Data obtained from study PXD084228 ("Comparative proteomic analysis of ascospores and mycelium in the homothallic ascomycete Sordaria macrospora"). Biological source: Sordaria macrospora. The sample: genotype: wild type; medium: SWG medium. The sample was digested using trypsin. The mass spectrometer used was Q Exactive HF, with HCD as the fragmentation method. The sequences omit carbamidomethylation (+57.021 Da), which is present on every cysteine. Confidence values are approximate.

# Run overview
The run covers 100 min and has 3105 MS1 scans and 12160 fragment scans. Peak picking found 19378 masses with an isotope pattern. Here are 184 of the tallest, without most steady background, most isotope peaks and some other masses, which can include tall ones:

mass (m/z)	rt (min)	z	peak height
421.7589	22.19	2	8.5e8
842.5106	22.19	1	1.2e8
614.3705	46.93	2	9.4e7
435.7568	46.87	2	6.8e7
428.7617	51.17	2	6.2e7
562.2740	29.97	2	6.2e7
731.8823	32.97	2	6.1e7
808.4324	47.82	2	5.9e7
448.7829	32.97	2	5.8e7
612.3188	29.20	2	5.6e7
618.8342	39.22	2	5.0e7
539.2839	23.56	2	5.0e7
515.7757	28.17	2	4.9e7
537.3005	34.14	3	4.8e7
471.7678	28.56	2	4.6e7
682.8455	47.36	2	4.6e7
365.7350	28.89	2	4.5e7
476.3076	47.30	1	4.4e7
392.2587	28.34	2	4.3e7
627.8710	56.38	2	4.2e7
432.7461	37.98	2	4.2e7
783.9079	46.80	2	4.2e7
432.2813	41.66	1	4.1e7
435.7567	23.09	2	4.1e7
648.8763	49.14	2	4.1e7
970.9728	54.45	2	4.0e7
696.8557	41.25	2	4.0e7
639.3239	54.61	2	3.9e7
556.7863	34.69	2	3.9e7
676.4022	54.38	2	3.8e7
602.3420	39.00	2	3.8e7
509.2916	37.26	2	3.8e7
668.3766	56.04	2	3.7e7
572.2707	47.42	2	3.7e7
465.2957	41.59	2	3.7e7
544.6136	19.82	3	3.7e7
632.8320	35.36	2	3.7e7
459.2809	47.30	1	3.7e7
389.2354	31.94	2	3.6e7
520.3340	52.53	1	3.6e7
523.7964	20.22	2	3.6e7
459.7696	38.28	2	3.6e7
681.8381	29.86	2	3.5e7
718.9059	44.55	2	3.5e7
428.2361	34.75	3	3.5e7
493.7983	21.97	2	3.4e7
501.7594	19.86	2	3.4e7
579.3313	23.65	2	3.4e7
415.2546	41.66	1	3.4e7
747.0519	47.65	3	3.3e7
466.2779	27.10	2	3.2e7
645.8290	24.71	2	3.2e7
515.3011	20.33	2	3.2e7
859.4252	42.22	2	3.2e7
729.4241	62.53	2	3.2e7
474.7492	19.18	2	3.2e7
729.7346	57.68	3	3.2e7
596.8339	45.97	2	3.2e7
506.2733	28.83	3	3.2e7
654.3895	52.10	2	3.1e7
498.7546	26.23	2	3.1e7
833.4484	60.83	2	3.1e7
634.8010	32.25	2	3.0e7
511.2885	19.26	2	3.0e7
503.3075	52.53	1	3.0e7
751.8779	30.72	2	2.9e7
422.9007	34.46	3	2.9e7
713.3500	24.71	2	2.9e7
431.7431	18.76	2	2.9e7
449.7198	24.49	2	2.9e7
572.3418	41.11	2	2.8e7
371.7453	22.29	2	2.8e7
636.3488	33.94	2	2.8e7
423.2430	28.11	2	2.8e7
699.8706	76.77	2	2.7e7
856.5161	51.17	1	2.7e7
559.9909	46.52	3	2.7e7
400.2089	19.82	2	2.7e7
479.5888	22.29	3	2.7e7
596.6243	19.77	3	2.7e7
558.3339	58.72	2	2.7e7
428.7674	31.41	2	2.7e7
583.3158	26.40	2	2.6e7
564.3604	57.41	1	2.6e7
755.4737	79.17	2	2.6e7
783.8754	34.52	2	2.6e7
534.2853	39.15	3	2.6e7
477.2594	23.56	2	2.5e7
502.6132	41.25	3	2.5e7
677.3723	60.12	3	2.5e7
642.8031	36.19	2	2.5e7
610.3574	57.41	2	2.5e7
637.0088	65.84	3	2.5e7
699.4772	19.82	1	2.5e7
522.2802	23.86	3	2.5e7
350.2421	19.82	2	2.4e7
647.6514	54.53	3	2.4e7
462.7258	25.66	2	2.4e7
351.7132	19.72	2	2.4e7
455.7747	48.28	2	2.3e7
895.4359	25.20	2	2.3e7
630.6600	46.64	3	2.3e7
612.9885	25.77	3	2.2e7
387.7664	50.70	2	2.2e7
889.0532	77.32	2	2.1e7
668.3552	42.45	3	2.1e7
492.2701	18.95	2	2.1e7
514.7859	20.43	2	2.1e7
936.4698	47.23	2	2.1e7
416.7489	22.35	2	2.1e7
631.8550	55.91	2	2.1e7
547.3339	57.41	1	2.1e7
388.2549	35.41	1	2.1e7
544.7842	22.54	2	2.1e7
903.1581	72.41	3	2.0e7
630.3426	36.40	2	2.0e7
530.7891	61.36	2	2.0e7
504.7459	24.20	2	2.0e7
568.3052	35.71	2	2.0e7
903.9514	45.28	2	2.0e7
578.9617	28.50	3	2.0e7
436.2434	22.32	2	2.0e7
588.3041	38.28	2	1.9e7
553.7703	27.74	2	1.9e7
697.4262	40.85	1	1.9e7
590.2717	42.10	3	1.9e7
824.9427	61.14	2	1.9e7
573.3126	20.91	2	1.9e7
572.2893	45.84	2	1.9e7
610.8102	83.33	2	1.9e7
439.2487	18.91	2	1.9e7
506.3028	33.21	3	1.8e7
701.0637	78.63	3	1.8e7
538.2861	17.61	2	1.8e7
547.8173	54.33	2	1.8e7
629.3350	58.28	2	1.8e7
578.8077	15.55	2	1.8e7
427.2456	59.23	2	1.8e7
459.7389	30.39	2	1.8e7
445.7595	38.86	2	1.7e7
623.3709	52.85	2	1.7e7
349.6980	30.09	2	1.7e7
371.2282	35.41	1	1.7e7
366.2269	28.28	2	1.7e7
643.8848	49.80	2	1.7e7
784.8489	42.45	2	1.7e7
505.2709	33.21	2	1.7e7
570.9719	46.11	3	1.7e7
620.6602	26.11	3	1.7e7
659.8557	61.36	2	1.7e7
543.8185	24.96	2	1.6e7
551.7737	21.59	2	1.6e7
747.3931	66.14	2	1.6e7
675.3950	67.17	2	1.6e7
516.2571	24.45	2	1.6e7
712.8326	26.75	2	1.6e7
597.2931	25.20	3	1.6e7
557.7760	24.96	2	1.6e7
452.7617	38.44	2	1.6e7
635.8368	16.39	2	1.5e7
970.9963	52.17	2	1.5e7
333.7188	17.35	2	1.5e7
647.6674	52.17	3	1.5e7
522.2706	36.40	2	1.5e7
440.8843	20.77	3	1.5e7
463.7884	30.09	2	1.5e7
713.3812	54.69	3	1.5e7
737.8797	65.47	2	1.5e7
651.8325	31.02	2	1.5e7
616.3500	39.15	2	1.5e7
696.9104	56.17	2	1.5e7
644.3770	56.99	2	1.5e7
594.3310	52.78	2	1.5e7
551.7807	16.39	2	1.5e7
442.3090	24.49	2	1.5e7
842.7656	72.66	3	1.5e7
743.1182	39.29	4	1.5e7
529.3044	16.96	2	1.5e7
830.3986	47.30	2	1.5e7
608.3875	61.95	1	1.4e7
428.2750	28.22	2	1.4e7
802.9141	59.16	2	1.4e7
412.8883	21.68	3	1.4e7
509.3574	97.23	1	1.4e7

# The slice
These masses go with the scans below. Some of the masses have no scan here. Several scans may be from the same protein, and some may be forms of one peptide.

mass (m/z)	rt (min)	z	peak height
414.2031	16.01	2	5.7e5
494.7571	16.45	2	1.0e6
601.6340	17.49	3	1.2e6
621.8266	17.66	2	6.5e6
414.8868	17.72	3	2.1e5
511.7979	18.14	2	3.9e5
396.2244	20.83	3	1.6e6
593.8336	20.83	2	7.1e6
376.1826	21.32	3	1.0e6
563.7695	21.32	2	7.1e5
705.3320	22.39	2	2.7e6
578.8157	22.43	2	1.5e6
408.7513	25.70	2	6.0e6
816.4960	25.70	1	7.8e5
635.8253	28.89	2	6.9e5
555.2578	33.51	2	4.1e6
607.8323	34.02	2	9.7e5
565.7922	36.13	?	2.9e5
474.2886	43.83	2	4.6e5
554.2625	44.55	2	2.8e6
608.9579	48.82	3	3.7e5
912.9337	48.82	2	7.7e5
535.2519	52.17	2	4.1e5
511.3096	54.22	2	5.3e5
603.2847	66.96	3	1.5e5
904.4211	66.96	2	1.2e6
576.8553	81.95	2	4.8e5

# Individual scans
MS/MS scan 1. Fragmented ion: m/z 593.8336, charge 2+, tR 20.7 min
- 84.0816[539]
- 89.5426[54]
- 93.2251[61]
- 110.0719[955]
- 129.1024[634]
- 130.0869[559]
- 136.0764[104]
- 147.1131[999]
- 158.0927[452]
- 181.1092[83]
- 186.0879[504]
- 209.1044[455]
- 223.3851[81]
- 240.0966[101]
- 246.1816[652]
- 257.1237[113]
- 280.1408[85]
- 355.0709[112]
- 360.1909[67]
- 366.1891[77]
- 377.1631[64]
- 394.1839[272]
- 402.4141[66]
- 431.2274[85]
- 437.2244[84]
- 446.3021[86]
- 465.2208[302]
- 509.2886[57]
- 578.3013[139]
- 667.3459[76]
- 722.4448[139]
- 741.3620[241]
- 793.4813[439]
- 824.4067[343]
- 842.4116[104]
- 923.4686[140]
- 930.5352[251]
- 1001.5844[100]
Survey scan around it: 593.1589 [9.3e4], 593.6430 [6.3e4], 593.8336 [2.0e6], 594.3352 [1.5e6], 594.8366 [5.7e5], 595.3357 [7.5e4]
Explained peaks:
immonium K-NH3	84.0816
immonium H	110.0719
y1-H2O	129.1024
y1-NH3	130.0869
immonium Y	136.0764
y1	147.1131
a2	158.0927
AH-CO internal	181.1092
b2	186.0879
AH internal	209.1044
b3-NH3	240.0966
y2	246.1816
b3	257.1237
AAH internal	280.1408
a4	366.1891
b4-NH3	377.1631
b4	394.1839
a5	437.2244
y4	446.3021
b5	465.2208
b6	578.3013
y6	722.4448
b7	741.3620
y7	793.4813
b8-H2O	824.4067
b8	842.4116
b9-H2O	923.4686
y8	930.5352
y9	1001.5844
Best hit: NAAHALYTVVK
Confidence: 99%
From: Succinate-fumarate transporter (SMACR_08829, A0A8S8ZHU6)

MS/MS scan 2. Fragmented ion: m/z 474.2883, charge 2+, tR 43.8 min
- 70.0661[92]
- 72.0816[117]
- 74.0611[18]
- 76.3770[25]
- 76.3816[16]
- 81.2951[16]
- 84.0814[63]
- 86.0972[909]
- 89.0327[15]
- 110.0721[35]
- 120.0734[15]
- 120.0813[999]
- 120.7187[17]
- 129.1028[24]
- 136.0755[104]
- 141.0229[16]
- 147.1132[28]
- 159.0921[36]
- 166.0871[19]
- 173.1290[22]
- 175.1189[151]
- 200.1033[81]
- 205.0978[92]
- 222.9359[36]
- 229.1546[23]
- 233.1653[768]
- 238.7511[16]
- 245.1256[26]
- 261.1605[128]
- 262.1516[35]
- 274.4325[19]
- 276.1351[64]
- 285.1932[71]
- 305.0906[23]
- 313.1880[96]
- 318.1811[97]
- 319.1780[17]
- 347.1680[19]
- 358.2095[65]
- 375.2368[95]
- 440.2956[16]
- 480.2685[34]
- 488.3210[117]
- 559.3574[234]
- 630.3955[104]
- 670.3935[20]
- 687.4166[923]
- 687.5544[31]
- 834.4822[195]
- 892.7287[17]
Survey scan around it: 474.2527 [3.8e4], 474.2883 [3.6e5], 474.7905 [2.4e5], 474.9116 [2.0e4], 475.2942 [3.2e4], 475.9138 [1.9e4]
Explained peaks:
immonium L/I	86.0972
immonium F	120.0813
y1	175.1189
GAA internal	200.1033
FG internal	205.0978
a2	233.1653
y2-NH3	245.1256
b2	261.1605
y2	262.1516
FGA internal	276.1351
GAAI internal	313.1880
b3	318.1811
y3-NH3	358.2095
y3	375.2368
y4	488.3210
y5	559.3574
y6	630.3955
y7-NH3	670.3935
y7	687.4166
y8	834.4822
Best hit: LFGAAILSR
Confidence: 99%
From: CMP/dCMP-type deaminase domain-containing protein (SMACR_00718, A0A8S9A6B5)

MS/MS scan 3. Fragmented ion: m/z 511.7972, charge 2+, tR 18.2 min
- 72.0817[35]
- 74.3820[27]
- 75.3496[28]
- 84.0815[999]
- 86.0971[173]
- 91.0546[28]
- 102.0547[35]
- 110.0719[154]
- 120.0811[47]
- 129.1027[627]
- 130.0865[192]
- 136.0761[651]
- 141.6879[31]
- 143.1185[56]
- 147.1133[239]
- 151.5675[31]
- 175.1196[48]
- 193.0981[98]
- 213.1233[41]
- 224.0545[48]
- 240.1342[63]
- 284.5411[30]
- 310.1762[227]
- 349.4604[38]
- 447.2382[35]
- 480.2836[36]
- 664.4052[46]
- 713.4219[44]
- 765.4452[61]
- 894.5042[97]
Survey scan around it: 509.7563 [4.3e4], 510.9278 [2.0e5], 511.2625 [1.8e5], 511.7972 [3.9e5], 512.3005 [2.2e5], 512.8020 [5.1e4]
Explained peaks:
immonium K-NH3	84.0815
immonium L/I	86.0971
immonium E	102.0547
y1-H2O	129.1027
y1-NH3	130.0865
immonium Y	136.0761
y1	147.1133
b2-H2O	240.1342
y2	310.1762
y4	480.2836
y6	664.4052
b7	713.4219
y8	894.5042
Best hit: KETALGLYK
Confidence: 99%
From: Succinate-fumarate transporter (SMACR_08829, A0A8S8ZHU6)

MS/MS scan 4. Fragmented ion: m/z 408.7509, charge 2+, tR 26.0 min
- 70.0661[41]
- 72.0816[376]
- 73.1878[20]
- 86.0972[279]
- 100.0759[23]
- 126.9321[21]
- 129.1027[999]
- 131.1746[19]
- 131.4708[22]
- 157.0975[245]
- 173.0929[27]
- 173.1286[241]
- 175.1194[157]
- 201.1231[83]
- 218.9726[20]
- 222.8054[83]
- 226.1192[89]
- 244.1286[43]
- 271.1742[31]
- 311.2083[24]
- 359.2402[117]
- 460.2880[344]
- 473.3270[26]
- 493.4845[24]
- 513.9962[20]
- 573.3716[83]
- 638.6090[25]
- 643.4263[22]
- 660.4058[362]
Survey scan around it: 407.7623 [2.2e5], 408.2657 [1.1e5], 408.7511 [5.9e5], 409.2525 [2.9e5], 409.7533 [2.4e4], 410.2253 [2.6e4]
Explained peaks:
immonium V	72.0816
immonium L/I	86.0972
a2	129.1027
b2	157.0975
TA internal	173.0929
SL-CO internal	173.1286
y1	175.1194
SL internal	201.1231
b3-H2O	226.1192
b3	244.1286
y2-NH3	271.1742
y3	359.2402
y4	460.2880
y5	573.3716
y6	660.4058
Best hit: GVSLTALR
Confidence: 99%
From: Succinate-fumarate transporter (SMACR_08829, A0A8S8ZHU6)

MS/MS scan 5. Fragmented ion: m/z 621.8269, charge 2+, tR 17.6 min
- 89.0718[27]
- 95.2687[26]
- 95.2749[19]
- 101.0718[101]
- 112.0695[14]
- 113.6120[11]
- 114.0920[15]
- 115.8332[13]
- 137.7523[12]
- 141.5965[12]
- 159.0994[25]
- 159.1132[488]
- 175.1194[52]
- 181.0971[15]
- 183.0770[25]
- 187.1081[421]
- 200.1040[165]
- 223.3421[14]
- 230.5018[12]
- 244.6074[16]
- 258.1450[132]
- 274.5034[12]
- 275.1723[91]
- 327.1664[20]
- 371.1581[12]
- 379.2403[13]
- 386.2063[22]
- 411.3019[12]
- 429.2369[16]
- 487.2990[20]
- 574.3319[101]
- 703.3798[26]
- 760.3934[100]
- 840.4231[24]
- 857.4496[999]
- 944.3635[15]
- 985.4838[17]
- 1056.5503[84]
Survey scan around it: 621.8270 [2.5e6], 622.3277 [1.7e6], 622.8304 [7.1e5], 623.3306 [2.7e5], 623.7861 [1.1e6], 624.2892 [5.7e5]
Explained peaks:
immonium Q	101.0718
a2	159.1132
y1	175.1194
b2	187.1081
AQ internal	200.1040
b3	258.1450
PGES internal	371.1581
b4	386.2063
y4	487.2990
y5	574.3319
y6	703.3798
y7	760.3934
y8-NH3	840.4231
y8	857.4496
y10	1056.5503
Best hit: SVAQPGESALQR
Confidence: 99%
From: Succinate-fumarate transporter (SMACR_08829, A0A8S8ZHU6)

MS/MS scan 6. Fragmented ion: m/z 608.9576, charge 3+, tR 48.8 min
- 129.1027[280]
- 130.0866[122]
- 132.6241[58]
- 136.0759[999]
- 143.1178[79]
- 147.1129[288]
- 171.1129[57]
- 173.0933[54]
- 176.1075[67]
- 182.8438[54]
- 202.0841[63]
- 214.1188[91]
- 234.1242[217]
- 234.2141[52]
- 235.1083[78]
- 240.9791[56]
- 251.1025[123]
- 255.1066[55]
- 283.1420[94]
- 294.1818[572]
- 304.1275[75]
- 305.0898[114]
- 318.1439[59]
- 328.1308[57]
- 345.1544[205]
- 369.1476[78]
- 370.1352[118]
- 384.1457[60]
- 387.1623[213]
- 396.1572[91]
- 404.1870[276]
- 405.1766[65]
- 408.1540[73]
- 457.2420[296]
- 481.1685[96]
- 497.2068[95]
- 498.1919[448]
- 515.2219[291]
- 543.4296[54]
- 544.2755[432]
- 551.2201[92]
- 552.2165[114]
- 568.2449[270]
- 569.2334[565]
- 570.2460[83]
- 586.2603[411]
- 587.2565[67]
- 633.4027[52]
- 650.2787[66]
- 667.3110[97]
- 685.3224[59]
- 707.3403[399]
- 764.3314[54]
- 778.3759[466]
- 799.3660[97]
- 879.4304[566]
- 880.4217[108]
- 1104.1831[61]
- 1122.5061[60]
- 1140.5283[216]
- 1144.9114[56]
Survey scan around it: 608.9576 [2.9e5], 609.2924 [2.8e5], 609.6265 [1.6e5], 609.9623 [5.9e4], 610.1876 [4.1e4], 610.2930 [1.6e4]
Explained peaks:
y1-H2O	129.1027
y1-NH3	130.0866
immonium Y	136.0759
AV-CO internal	143.1178
y1	147.1129
AV internal	171.1129
TA internal	173.0933
SN internal	202.0841
VN internal	214.1188
AY internal	235.1083
YS internal	251.1025
b3-H2O	255.1066
y2	294.1818
b4-H2O	369.1476
b4-NH3	370.1352
b4	387.1623
y3	457.2420
b5-H2O	497.2068
b5-NH3	498.1919
b5	515.2219
y4	544.2755
b6-H2O	568.2449
b6-NH3	569.2334
b6	586.2603
b7-H2O	667.3110
b7	685.3224
y5	707.3403
y6	778.3759
b8	799.3660
y7	879.4304
y9	1140.5283
Best hit: QGSNQAVNFTAYSYFK
Confidence: 99%
From: Succinate-fumarate transporter (SMACR_08829, A0A8S8ZHU6)

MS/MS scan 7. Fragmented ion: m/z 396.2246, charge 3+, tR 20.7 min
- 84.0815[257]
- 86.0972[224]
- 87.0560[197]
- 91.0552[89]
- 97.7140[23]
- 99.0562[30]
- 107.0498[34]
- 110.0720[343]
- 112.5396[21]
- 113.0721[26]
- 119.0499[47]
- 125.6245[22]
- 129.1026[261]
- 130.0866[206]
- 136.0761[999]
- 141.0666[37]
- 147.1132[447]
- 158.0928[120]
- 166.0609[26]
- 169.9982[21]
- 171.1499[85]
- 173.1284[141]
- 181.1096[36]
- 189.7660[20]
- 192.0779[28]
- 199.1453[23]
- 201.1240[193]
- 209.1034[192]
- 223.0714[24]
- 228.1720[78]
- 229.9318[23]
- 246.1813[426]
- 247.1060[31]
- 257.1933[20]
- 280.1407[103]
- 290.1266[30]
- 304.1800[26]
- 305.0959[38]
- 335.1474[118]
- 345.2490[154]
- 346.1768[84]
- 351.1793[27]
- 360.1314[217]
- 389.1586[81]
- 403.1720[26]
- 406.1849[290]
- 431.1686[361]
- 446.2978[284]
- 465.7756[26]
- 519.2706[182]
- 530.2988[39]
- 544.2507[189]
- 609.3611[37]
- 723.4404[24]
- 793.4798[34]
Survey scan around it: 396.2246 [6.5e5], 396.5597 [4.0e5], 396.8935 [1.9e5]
Same neutral mass as scan 1, at another charge and at about the same time. Shared peaks include that scan's y1, y2, y4 and y7.
Explained peaks:
immonium K-NH3	84.0815
immonium L/I	86.0972
a1	87.0560
immonium H	110.0720
y1-H2O	129.1026
y1-NH3	130.0866
immonium Y	136.0761
y1	147.1132
a2	158.0928
VV-CO internal	171.1499
y3++	173.1284
AH-CO internal	181.1096
VV internal	199.1453
TV internal	201.1240
AH internal	209.1034
y2-H2O	228.1720
y2	246.1813
AAH internal	280.1407
y3	345.2490
AAHA internal	351.1793
y4	446.2978
y8++	465.7756
y5	609.3611
y7	793.4798
Best hit: NAAHALYTVVK
Confidence: 99%
From: Succinate-fumarate transporter (SMACR_08829, A0A8S8ZHU6)

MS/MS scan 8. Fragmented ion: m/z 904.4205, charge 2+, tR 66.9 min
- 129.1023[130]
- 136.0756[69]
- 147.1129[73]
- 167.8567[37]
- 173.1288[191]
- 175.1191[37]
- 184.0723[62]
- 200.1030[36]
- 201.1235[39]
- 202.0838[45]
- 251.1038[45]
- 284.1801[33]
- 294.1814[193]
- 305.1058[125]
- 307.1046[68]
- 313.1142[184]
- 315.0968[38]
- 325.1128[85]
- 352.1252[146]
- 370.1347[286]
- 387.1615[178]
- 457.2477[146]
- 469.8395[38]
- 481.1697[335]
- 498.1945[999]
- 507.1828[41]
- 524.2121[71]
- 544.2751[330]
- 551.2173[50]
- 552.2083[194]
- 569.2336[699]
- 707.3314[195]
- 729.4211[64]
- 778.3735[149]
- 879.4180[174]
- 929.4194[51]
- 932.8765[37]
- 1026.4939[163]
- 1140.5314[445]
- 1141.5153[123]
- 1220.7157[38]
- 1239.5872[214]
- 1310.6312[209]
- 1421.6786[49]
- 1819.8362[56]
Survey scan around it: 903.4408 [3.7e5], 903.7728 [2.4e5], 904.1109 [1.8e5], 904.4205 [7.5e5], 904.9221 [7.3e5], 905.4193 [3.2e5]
Against scan 6, the neutral mass is about 17.02 Da lighter. Shared peaks include that scan's y1, y2, y3, y4, y5, y6, y7 and y9. Shifted by that mass: that scan's b4 to 370.1347, b5 to 498.1945, b6 to 569.2336.
Explained peaks:
y1-H2O	129.1023
immonium Y	136.0756
y1	147.1129
SN-H2O internal	184.0723
QA internal	200.1030
SN internal	202.0838
YS internal	251.1038
y2	294.1814
b4-H2O	352.1252
b4	370.1347
GSNQ internal	387.1615
y3	457.2477
b5-NH3	481.1697
b5	498.1945
y4	544.2751
b6-H2O	551.2173
b6-NH3	552.2083
b6	569.2336
y5	707.3314
y6	778.3735
y7	879.4180
b9	929.4194
y8	1026.4939
y9	1140.5314
y10	1239.5872
y11	1310.6312
y12-NH3	1421.6786
Best hit: [Gln->pyro-Glu]-QGSNQAVNFTAYSYFK
Confidence: 99%
From: Succinate-fumarate transporter (SMACR_08829, A0A8S8ZHU6)

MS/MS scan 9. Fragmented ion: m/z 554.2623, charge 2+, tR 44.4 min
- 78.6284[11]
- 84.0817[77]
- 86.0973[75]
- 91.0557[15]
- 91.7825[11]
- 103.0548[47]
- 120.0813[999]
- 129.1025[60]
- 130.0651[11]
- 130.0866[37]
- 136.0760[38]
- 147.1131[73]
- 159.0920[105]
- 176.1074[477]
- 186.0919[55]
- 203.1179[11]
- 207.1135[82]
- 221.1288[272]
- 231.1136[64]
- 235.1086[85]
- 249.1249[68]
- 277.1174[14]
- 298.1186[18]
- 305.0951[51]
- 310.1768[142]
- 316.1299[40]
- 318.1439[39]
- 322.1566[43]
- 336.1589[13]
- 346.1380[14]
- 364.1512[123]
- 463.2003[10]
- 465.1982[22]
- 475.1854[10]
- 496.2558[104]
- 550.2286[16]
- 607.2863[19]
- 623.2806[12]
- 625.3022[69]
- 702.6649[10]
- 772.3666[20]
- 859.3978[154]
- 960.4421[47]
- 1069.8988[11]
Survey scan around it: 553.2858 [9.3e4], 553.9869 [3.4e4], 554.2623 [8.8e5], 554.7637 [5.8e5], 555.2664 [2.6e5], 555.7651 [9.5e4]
Explained peaks:
immonium K-NH3	84.0817
immonium F	120.0813
y1-H2O	129.1025
y1-NH3	130.0866
immonium Y	136.0760
y1	147.1131
immonium W	159.0920
SF-CO internal	207.1135
a2	221.1288
b2-H2O	231.1136
SF internal	235.1086
b2	249.1249
FE internal	277.1174
EW-H2O internal	298.1186
y2	310.1768
EW internal	316.1299
b3-H2O	318.1439
b3	336.1589
SFE-H2O internal	346.1380
SFE internal	364.1512
FEW internal	463.2003
TSFE internal	465.1982
y3	496.2558
SFEW internal	550.2286
y4-H2O	607.2863
y4	625.3022
y5	772.3666
y6	859.3978
y7	960.4421
Best hit: FTSFEWYK
Confidence: 99%
From: Succinate-fumarate transporter (SMACR_08829, A0A8S8ZHU6)

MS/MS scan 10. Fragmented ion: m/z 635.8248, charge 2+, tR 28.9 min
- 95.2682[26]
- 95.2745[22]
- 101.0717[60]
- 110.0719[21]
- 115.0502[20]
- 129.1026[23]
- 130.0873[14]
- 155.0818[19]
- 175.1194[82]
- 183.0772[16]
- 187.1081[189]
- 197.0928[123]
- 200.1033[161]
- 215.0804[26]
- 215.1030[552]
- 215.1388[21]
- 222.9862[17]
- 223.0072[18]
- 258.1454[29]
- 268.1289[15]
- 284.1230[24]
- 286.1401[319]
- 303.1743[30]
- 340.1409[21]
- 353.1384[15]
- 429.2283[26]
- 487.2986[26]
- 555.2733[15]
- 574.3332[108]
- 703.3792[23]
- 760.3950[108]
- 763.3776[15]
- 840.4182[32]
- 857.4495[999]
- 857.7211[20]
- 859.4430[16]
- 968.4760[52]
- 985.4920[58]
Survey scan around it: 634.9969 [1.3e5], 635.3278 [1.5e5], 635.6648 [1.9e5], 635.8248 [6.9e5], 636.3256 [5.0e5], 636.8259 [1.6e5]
Compared with scan 5, the neutral mass is about 28.00 Da heavier. Recurring here: scan 5's y1, y4, y5, y6, y7 and y8. Shifted by that mass: scan 5's b2 to 215.1030, b3 to 286.1401.
Explained peaks:
immonium Q	101.0717
PG internal	155.0818
y1	175.1194
a2	187.1081
b2-H2O	197.0928
AQ internal	200.1033
b2	215.1030
a3	258.1454
b3-H2O	268.1289
PGE internal	284.1230
b3	286.1401
y2	303.1743
y8++	429.2283
y4	487.2986
y5	574.3332
y6	703.3792
y7	760.3950
y8-NH3	840.4182
y8	857.4495
b10	968.4760
Best hit: [Formyl]-SVAQPGESALQR
Confidence: 75%
Other candidates: S[Formyl]VAQPGESALQR, probability 15%
The doubt is over which residue is modified.
From: Succinate-fumarate transporter (SMACR_08829, A0A8S8ZHU6)

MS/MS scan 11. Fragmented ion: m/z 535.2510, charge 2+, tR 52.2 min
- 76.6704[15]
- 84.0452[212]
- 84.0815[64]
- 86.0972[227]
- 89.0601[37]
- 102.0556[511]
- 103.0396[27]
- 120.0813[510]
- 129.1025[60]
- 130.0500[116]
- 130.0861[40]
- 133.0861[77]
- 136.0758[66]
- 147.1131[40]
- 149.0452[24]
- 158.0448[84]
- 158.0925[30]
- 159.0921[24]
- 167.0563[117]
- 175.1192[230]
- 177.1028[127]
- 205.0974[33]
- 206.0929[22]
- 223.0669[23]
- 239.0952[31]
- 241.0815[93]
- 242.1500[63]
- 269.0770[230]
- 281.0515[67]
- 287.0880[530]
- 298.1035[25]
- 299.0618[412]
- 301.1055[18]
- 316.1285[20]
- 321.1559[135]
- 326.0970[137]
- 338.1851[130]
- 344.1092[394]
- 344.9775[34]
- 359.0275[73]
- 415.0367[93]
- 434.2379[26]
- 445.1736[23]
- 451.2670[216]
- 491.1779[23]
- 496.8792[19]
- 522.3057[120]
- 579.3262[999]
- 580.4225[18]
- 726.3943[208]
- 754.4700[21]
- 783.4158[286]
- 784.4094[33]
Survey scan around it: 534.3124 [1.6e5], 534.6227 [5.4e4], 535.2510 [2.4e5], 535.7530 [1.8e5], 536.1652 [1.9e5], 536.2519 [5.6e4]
Explained peaks:
immonium E-H2O	84.0452
immonium L/I	86.0972
immonium E	102.0556
immonium F	120.0813
a1	130.0500
immonium Y	136.0758
b1	158.0448
y1-NH3	158.0925
y1	175.1192
GF-CO internal	177.1028
GF internal	205.0974
GAL internal	242.1500
b2-H2O	269.0770
b2	287.0880
y2-NH3	321.1559
b3-H2O	326.0970
y2	338.1851
b3	344.1092
y3-NH3	434.2379
y3	451.2670
b4	491.1779
y4	522.3057
y5	579.3262
y6	726.3943
y7	783.4158
Best hit: [Formyl]-EEGFGALYR
Confidence: 85%
From: Succinate-fumarate transporter (SMACR_08829, A0A8S8ZHU6)

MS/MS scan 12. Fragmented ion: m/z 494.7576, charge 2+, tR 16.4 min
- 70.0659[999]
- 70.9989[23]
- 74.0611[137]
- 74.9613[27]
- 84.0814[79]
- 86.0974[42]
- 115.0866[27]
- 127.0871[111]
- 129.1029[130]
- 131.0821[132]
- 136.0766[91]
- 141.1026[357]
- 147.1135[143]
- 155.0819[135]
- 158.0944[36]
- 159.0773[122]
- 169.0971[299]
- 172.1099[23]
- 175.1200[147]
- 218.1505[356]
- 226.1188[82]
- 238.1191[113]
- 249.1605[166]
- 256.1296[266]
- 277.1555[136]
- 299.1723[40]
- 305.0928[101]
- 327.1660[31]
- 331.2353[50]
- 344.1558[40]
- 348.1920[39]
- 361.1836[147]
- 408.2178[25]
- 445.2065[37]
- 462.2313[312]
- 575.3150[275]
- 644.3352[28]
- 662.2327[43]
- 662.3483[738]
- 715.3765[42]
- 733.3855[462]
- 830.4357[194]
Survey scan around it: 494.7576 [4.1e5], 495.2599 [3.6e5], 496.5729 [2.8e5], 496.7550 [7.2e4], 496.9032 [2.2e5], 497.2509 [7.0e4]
Explained peaks:
immonium P	70.0659
a1	74.0611
immonium L/I	86.0974
GP-CO internal	127.0871
a2	131.0821
PA-CO internal	141.1026
GP internal	155.0819
y1-NH3	158.0944
b2	159.0773
PA internal	169.0971
y1	175.1200
GPA internal	226.1188
b3-H2O	238.1191
b3	256.1296
a4	299.1723
b4	327.1660
y3-NH3	344.1558
y3	361.1836
y4-NH3	445.2065
y4	462.2313
y5	575.3150
y6-H2O	644.3352
y6	662.3483
y7-H2O	715.3765
y7	733.3855
y8	830.4357
Best hit: TGPASLTGER
Confidence: 99%
From: Succinate-fumarate transporter (SMACR_08829, A0A8S8ZHU6)

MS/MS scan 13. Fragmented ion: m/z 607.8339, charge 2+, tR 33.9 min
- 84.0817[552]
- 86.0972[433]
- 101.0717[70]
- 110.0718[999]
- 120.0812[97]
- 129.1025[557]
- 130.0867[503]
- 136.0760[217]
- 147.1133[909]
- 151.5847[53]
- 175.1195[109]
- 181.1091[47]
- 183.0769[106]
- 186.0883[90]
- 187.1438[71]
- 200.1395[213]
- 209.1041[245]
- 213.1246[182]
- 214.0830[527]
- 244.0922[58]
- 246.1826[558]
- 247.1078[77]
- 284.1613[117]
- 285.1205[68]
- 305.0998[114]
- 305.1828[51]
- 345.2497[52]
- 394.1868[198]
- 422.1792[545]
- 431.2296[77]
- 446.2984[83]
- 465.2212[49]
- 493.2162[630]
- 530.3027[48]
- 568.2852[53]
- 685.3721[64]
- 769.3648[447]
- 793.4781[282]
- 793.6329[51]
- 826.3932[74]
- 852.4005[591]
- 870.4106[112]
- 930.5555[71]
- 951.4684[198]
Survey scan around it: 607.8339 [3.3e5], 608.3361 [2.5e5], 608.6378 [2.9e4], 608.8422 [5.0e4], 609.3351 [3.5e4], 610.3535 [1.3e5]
Compared with scan 1, this peptide measures about 28.00 Da heavier. The peaks in common include scan 1's y1, y2, y4 and y7. Moved by the same mass: that scan's b2 to 214.0830, b3 to 285.1205, b4 to 422.1792, b5 to 493.2162, b7 to 769.3648.
Explained peaks:
immonium K-NH3	84.0817
immonium L/I	86.0972
immonium H	110.0718
y1-H2O	129.1025
y1-NH3	130.0867
immonium Y	136.0760
y1	147.1133
AH-CO internal	181.1091
a2	186.0883
AH internal	209.1041
b2	214.0830
y2	246.1826
b5++	247.1078
b3	285.1205
y5++	305.1828
y3	345.2497
a4	394.1868
b4	422.1792
y4	446.2984
a5	465.2212
b5	493.2162
b7	769.3648
y7	793.4781
b8-H2O	852.4005
b8	870.4106
b9-H2O	951.4684
Best hit: [Formyl]-NAAHALYTVVK
Confidence: 85%
From: Succinate-fumarate transporter (SMACR_08829, A0A8S8ZHU6)

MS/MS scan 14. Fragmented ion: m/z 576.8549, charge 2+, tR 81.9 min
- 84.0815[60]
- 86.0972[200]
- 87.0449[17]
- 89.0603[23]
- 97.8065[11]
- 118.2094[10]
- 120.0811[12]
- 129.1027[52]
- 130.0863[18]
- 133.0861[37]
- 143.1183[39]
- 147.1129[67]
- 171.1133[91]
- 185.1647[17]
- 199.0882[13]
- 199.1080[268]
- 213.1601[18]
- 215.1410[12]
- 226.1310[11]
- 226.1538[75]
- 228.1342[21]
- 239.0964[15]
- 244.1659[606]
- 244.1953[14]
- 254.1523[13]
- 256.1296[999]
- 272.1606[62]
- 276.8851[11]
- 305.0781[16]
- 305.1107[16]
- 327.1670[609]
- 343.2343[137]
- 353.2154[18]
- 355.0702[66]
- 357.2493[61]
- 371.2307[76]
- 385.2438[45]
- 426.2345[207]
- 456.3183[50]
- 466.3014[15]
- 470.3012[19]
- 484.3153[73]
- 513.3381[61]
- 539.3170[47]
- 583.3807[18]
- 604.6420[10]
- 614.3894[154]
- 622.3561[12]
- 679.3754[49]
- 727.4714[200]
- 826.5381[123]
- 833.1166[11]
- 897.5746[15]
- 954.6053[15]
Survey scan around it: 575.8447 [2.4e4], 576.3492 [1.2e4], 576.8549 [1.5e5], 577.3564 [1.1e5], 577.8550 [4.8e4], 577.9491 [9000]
Explained peaks:
immonium K-NH3	84.0815
immonium L/I	86.0972
y1-H2O	129.1027
y1-NH3	130.0863
y1	147.1129
a2	171.1133
VL-CO internal	185.1647
b2	199.1080
VL internal	213.1601
LT internal	215.1410
y2-H2O	226.1538
a3	228.1342
y2	244.1659
LTG-H2O internal	254.1523
b3	256.1296
LTG internal	272.1606
b4	327.1670
y3	343.2343
VLTG internal	371.2307
AVLT internal	385.2438
b5	426.2345
y4	456.3183
y5	513.3381
b6	539.3170
y6	614.3894
b7-H2O	622.3561
b8-H2O	679.3754
y7	727.4714
y8	826.5381
y9	897.5746
y10	954.6053
Best hit: [Formyl]-GLGAVLTGIVPK
Confidence: 90%
From: Succinate-fumarate transporter (SMACR_08829, A0A8S8ZHU6)

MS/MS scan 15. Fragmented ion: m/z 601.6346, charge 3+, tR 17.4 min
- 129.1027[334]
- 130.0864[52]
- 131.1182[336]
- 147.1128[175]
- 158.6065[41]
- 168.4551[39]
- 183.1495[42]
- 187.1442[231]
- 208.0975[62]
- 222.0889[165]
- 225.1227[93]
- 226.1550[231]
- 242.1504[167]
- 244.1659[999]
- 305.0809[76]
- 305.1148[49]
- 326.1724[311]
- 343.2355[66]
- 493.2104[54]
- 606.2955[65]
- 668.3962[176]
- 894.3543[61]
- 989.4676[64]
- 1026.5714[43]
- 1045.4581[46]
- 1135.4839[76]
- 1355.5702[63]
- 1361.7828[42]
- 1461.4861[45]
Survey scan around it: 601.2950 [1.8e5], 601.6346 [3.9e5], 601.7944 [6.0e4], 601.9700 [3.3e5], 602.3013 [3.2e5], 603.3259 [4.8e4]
Explained peaks:
y1-H2O	129.1027
y1-NH3	130.0864
y1	147.1128
b2-NH3	225.1227
y2-H2O	226.1550
b2	242.1504
y2	244.1659
DPL internal	326.1724
y3	343.2355
y6	668.3962
b10	1135.4839
Best hit: LQAQHHSM[Oxidation]ADPLDVPK
Confidence: 90%
From: Succinate-fumarate transporter (SMACR_08829, A0A8S8ZHU6)

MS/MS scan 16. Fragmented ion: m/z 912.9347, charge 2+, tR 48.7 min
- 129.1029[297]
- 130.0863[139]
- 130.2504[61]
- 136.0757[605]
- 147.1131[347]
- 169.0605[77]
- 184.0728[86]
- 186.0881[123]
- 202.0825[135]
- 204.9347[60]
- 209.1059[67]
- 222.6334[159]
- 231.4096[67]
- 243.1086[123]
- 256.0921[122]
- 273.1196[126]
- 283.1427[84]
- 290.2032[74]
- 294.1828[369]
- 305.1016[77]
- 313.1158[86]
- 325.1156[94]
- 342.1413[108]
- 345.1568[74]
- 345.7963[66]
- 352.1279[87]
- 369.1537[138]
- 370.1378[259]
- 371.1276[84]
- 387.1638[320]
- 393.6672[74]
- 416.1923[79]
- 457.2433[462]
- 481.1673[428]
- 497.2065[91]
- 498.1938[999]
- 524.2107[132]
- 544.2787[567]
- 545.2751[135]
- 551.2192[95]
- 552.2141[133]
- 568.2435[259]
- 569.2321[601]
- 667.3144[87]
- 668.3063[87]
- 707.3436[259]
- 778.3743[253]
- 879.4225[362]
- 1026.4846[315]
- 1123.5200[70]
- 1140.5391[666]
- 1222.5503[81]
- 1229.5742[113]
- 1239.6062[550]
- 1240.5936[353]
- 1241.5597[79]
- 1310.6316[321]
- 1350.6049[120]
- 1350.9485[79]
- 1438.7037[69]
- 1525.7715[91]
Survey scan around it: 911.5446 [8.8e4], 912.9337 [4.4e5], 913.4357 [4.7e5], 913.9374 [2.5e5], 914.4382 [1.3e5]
Same neutral mass as scan 6, in a different charge state and at about the same time. The peaks in common include scan 6's y1, y2, y3, y4, y5, y6, y7 and y9.
Explained peaks:
y1-H2O	129.1029
y1-NH3	130.0863
immonium Y	136.0757
y1	147.1131
b2-NH3	169.0605
SN-H2O internal	184.0728
b2	186.0881
SN internal	202.0825
NQ internal	243.1086
b3-NH3	256.0921
b3	273.1196
y2	294.1828
b4-H2O	369.1537
b4-NH3	370.1378
b4	387.1638
y3	457.2433
b5-H2O	497.2065
b5-NH3	498.1938
y4	544.2787
b6-H2O	568.2435
b6-NH3	569.2321
b7-H2O	667.3144
b7-NH3	668.3063
y5	707.3436
y6	778.3743
y7	879.4225
y8	1026.4846
y9-NH3	1123.5200
y9	1140.5391
y10	1239.6062
y11	1310.6316
b13-H2O	1350.6049
y12	1438.7037
Best hit: QGSNQAVNFTAYSYFK
Confidence: 99%
From: Succinate-fumarate transporter (SMACR_08829, A0A8S8ZHU6)

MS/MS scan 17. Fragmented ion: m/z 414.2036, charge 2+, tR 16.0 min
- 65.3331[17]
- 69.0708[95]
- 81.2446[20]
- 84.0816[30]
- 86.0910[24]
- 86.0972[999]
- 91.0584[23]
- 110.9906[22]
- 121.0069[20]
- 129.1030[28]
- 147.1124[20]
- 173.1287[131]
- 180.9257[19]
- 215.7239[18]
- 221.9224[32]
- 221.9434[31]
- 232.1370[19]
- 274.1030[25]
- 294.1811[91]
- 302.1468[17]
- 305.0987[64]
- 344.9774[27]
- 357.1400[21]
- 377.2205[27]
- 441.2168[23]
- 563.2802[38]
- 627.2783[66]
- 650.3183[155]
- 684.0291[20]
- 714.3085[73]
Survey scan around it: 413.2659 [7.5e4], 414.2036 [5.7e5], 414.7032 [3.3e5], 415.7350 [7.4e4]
Explained peaks:
immonium K-NH3	84.0816
immonium L/I	86.0972
y1-H2O	129.1030
y1	147.1124
a2	173.1287
SGE internal	274.1030
y2	294.1811
y3	441.2168
y5-CH4SO	563.2802
y5	627.2783
y6	714.3085
Best hit: ISGEM[Oxidation]FK
Confidence: 99%
From: Succinate-fumarate transporter (SMACR_08829, A0A8S8ZHU6)

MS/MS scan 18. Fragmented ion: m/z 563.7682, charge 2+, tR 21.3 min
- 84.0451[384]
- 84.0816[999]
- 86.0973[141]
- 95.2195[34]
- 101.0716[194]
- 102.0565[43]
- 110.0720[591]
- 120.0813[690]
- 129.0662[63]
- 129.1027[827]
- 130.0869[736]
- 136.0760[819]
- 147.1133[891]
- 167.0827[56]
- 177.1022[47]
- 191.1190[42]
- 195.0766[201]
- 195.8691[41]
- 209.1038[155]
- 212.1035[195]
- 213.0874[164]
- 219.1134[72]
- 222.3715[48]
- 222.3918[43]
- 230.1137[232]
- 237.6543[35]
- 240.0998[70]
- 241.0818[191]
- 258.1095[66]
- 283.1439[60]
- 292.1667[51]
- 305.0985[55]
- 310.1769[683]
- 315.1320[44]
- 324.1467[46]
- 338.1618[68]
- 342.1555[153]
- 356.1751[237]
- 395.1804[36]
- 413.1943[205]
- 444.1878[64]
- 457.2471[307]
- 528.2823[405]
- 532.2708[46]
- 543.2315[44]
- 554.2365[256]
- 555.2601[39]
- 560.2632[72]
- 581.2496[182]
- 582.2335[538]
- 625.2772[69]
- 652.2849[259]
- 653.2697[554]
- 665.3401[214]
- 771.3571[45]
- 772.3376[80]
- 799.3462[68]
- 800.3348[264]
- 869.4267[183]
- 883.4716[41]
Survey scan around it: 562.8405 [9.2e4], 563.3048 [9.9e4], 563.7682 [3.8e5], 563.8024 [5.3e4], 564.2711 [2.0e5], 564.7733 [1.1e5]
Explained peaks:
immonium E-H2O	84.0451
immonium K-NH3	84.0816
a1	101.0716
immonium E	102.0565
immonium H	110.0720
immonium F	120.0813
y1-H2O	129.1027
y1-NH3	130.0869
immonium Y	136.0760
y1	147.1133
AF-CO internal	191.1190
HA internal	209.1038
AF internal	219.1134
a2	230.1137
b2-H2O	240.0998
b2-NH3	241.0818
b2	258.1095
y2-H2O	292.1667
y2	310.1769
b3	315.1320
GFH internal	342.1555
FHA internal	356.1751
GFHA internal	413.1943
b4-H2O	444.1878
y3	457.2471
y4	528.2823
precursor-NH3++	555.2601
b5-H2O	581.2496
b5-NH3	582.2335
b6-H2O	652.2849
b6-NH3	653.2697
y5	665.3401
b7-H2O	799.3462
b7-NH3	800.3348
y7	869.4267
Best hit: QEGFHAFYK
Confidence: 99%
From: Succinate-fumarate transporter (SMACR_08829, A0A8S8ZHU6)

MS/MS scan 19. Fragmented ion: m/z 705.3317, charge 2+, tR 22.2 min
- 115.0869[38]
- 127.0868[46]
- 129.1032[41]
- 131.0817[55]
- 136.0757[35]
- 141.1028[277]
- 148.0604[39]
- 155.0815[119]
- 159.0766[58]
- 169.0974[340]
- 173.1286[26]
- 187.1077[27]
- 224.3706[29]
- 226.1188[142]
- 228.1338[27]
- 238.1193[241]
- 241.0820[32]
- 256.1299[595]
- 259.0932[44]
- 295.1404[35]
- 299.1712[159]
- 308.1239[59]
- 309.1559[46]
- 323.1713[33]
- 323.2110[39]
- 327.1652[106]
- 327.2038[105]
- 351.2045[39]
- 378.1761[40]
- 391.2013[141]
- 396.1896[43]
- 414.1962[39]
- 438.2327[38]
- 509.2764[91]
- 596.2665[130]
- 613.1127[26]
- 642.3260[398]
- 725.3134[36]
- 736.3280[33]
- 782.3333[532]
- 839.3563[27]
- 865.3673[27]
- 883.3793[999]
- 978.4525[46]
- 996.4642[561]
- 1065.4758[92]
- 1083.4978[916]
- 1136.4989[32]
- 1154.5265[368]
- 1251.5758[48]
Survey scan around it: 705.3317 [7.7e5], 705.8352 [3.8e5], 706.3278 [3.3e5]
Against scan 12, this peptide measures about 421.15 Da heavier. Recurring here: that scan's b2, b3 and b4. Moved by the same mass: scan 12's y1 to 596.2665 (y4 here), y3 to 782.3333 (y6 here), y4 to 883.3793 (y7 here), y5 to 996.4642 (y8 here), y6 to 1083.4978 (y9 here).
Explained peaks:
GP-CO internal	127.0868
a2	131.0817
immonium Y	136.0757
PA-CO internal	141.1028
y1	148.0604
GP internal	155.0815
b2	159.0766
PA internal	169.0974
GPA internal	226.1188
a3	228.1338
b3-H2O	238.1193
b3	256.1299
y2-H2O	259.0932
a4	299.1712
b4-H2O	309.1559
b4	327.1652
b5-H2O	396.1896
b5	414.1962
b6-H2O	509.2764
y4	596.2665
y5	725.3134
y6	782.3333
y7-H2O	865.3673
y7	883.3793
y8-H2O	978.4525
y8	996.4642
y9-H2O	1065.4758
y9	1083.4978
y10	1154.5265
y11	1251.5758
Best hit: TGPASLTGERYEE
Confidence: 99%
From: Succinate-fumarate transporter (SMACR_08829, A0A8S8ZHU6)

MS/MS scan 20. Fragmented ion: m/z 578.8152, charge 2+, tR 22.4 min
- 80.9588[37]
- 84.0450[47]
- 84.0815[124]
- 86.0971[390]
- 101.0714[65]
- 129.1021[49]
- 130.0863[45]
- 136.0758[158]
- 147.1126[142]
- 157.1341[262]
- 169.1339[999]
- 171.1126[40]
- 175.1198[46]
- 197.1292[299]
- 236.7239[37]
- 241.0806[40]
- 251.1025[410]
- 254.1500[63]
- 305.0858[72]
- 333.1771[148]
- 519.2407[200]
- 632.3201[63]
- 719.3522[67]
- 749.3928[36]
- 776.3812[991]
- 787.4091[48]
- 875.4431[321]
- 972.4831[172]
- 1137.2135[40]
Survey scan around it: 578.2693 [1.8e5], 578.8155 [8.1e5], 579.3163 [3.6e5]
Explained peaks:
immonium E-H2O	84.0450
immonium K-NH3	84.0815
immonium L/I	86.0971
y1-H2O	129.1021
y1-NH3	130.0863
y1	147.1126
a2	157.1341
PV-CO internal	169.1339
LG internal	171.1126
PV internal	197.1292
PVG internal	254.1500
y3	333.1771
y5	519.2407
y6	632.3201
y7	719.3522
y8	776.3812
y9	875.4431
y10	972.4831
Best hit: LAPVGSLGEGEK
Confidence: 99%
From: Cleavage and polyadenylation specificity factor subunit 5 (SMACR_01968, A0A8S8ZQR3)

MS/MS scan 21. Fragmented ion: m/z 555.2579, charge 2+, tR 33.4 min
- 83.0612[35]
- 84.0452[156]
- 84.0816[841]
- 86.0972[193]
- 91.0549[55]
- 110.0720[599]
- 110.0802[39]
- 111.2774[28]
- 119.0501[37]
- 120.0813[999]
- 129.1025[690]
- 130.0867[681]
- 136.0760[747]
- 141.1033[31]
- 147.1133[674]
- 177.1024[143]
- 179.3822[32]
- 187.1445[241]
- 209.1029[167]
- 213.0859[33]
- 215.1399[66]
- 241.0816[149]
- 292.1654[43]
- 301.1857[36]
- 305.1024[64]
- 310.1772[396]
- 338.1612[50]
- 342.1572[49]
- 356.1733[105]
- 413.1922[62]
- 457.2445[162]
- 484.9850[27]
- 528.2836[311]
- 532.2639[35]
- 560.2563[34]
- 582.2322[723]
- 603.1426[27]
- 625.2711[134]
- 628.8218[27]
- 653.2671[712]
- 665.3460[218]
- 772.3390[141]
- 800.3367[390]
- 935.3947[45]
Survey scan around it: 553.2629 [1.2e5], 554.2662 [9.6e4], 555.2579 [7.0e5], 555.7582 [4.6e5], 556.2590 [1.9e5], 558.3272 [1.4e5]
Against scan 18, the neutral mass is about 17.02 Da lighter. The peaks in common include scan 18's y1, y2, y3, y4 and y5. Moved by the same mass: scan 18's b2 to 241.0816.
Explained peaks:
a1	84.0452
immonium K-NH3	84.0816
immonium H	110.0720
immonium F	120.0813
y1-H2O	129.1025
y1-NH3	130.0867
immonium Y	136.0760
y1	147.1133
HA internal	209.1029
a2	213.0859
b2	241.0816
y2-H2O	292.1654
y2	310.1772
GFH internal	342.1572
FHA internal	356.1733
GFHA internal	413.1922
y3	457.2445
y4	528.2836
b5	582.2322
a6	625.2711
b6	653.2671
y5	665.3460
a7	772.3390
b7	800.3367
Best hit: [Gln->pyro-Glu]-QEGFHAFYK
Confidence: 99%
From: Succinate-fumarate transporter (SMACR_08829, A0A8S8ZHU6)

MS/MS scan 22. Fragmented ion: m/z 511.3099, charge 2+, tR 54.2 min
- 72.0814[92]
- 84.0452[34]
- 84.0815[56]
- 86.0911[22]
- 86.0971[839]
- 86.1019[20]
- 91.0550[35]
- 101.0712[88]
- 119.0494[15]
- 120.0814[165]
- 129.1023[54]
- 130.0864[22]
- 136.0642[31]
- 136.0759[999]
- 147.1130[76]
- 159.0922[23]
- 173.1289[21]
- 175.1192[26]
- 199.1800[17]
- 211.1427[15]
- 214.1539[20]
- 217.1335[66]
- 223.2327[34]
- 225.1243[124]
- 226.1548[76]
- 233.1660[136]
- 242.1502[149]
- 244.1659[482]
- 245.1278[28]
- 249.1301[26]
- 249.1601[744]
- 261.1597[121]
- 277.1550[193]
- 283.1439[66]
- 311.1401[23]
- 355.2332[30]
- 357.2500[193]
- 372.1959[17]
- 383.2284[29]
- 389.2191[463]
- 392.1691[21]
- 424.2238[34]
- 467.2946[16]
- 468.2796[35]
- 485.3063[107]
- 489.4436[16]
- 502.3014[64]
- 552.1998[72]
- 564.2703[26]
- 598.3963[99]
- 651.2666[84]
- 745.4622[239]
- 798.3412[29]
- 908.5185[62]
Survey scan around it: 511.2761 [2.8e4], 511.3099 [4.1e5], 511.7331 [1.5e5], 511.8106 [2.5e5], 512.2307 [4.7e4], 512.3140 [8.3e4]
Explained peaks:
immonium Q-NH3	84.0452
immonium K-NH3	84.0815
immonium L/I	86.0971
immonium Q	101.0712
immonium F	120.0814
y1-H2O	129.1023
y1-NH3	130.0864
immonium Y	136.0759
y1	147.1130
LP internal	211.1427
IQ-CO internal	214.1539
y2-H2O	226.1548
FI-CO internal	233.1660
IQ internal	242.1502
y2	244.1659
a2	249.1601
FI internal	261.1597
b2	277.1550
YF-CO internal	283.1439
YF internal	311.1401
IQL internal	355.2332
y3	357.2500
FIQ internal	389.2191
b3	424.2238
y4-H2O	467.2946
y4-NH3	468.2796
y4	485.3063
precursor-H2O++	502.3014
y5	598.3963
y6	745.4622
y7	908.5185
Best hit: LYFIQLPK
Confidence: 99%
From: Cleavage and polyadenylation specificity factor subunit 5 (SMACR_01968, A0A8S8ZQR3)

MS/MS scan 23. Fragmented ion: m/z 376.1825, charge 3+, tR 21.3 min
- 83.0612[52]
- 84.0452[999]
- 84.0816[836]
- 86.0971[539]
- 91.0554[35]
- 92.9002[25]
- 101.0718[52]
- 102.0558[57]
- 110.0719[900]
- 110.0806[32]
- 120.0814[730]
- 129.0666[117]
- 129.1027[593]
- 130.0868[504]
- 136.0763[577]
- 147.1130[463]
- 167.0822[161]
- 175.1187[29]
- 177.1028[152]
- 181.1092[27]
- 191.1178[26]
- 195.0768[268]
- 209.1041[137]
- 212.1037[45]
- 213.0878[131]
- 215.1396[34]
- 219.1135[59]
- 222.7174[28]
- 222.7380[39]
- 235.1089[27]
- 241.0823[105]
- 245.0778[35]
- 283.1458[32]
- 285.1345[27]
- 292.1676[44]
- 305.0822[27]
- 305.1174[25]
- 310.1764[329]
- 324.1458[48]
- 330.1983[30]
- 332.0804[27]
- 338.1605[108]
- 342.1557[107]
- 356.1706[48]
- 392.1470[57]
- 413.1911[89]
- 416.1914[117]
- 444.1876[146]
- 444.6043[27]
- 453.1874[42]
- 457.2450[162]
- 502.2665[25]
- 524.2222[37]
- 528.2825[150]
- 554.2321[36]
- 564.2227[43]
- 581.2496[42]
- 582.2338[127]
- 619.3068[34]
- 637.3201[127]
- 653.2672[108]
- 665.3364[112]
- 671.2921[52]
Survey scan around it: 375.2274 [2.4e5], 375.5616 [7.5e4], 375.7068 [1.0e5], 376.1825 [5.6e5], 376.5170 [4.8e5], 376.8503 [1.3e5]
Same neutral mass as scan 18, at another charge and at about the same time. The peaks in common include that scan's y1, y2, y3, y4 and y5.
Explained peaks:
immonium E-H2O	84.0452
immonium K-NH3	84.0816
a1	101.0718
immonium E	102.0558
immonium H	110.0719
immonium F	120.0814
y1-H2O	129.1027
y1-NH3	130.0868
immonium Y	136.0763
y1	147.1130
HA-CO internal	181.1092
AF-CO internal	191.1178
HA internal	209.1041
AF internal	219.1135
b2-NH3	241.0823
FH internal	285.1345
y2-H2O	292.1676
y2	310.1764
GFH internal	342.1557
FHA internal	356.1706
GFHA internal	413.1911
b4-H2O	444.1876
y3	457.2450
y4	528.2825
b5-H2O	581.2496
b5-NH3	582.2338
b6-NH3	653.2672
y5	665.3364
Best hit: QEGFHAFYK
Confidence: 99%
From: Succinate-fumarate transporter (SMACR_08829, A0A8S8ZHU6)

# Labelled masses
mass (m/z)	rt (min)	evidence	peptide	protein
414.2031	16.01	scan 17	ISGEM[Oxidation]FK	Succinate-fumarate transporter (A0A8S8ZHU6)
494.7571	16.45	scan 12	TGPASLTGER	Succinate-fumarate transporter (A0A8S8ZHU6)
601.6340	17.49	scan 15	LQAQHHSM[Oxidation]ADPLDVPK	Succinate-fumarate transporter (A0A8S8ZHU6)
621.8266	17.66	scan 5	SVAQPGESALQR	Succinate-fumarate transporter (A0A8S8ZHU6)
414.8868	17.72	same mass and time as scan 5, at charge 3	SVAQPGESALQR	Succinate-fumarate transporter (A0A8S8ZHU6)
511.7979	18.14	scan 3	KETALGLYK	Succinate-fumarate transporter (A0A8S8ZHU6)
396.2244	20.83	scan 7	NAAHALYTVVK	Succinate-fumarate transporter (A0A8S8ZHU6)
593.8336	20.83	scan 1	NAAHALYTVVK	Succinate-fumarate transporter (A0A8S8ZHU6)
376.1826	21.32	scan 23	QEGFHAFYK	Succinate-fumarate transporter (A0A8S8ZHU6)
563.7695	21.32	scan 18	QEGFHAFYK	Succinate-fumarate transporter (A0A8S8ZHU6)
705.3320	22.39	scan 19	TGPASLTGERYEE	Succinate-fumarate transporter (A0A8S8ZHU6)
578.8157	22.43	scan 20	LAPVGSLGEGEK	Cleavage and polyadenylation specificity factor subunit 5 (A0A8S8ZQR3)
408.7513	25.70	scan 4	GVSLTALR	Succinate-fumarate transporter (A0A8S8ZHU6)
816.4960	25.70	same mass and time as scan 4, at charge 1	GVSLTALR	Succinate-fumarate transporter (A0A8S8ZHU6)
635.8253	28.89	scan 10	[Formyl]-SVAQPGESALQR (site uncertain)	Succinate-fumarate transporter (A0A8S8ZHU6)
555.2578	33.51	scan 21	[Gln->pyro-Glu]-QEGFHAFYK	Succinate-fumarate transporter (A0A8S8ZHU6)
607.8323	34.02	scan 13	[Formyl]-NAAHALYTVVK	Succinate-fumarate transporter (A0A8S8ZHU6)
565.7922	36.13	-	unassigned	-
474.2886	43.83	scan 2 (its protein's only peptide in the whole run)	LFGAAILSR	CMP/dCMP-type deaminase domain-containing protein (A0A8S9A6B5) (rests on one peptide)
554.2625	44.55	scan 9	FTSFEWYK	Succinate-fumarate transporter (A0A8S8ZHU6)
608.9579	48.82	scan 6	QGSNQAVNFTAYSYFK	Succinate-fumarate transporter (A0A8S8ZHU6)
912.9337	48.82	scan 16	QGSNQAVNFTAYSYFK	Succinate-fumarate transporter (A0A8S8ZHU6)
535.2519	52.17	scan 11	[Formyl]-EEGFGALYR	Succinate-fumarate transporter (A0A8S8ZHU6)
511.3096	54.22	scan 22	LYFIQLPK	Cleavage and polyadenylation specificity factor subunit 5 (A0A8S8ZQR3)
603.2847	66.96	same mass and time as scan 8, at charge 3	[Gln->pyro-Glu]-QGSNQAVNFTAYSYFK	Succinate-fumarate transporter (A0A8S8ZHU6)
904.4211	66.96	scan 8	[Gln->pyro-Glu]-QGSNQAVNFTAYSYFK	Succinate-fumarate transporter (A0A8S8ZHU6)
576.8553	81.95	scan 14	[Formyl]-GLGAVLTGIVPK	Succinate-fumarate transporter (A0A8S8ZHU6)

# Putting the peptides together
- Scans 1, 3, 4, 5, 6, 7, 8, 9, 10, 11, 12, 13, 14, 15, 16, 17, 18, 19, 21 and 23: 13 peptides of Succinate-fumarate transporter (SMACR_08829, A0A8S8ZHU6). These scans cover residues 69-89, 94-101, 143-158, 161-204, 252-263, 267-282 and 312-324 of its 324 residues.
- Scans 20 and 22: 2 peptides of Cleavage and polyadenylation specificity factor subunit 5 (SMACR_01968, A0A8S8ZQR3). These scans cover residues 121-132 and 171-178 of its 264 residues.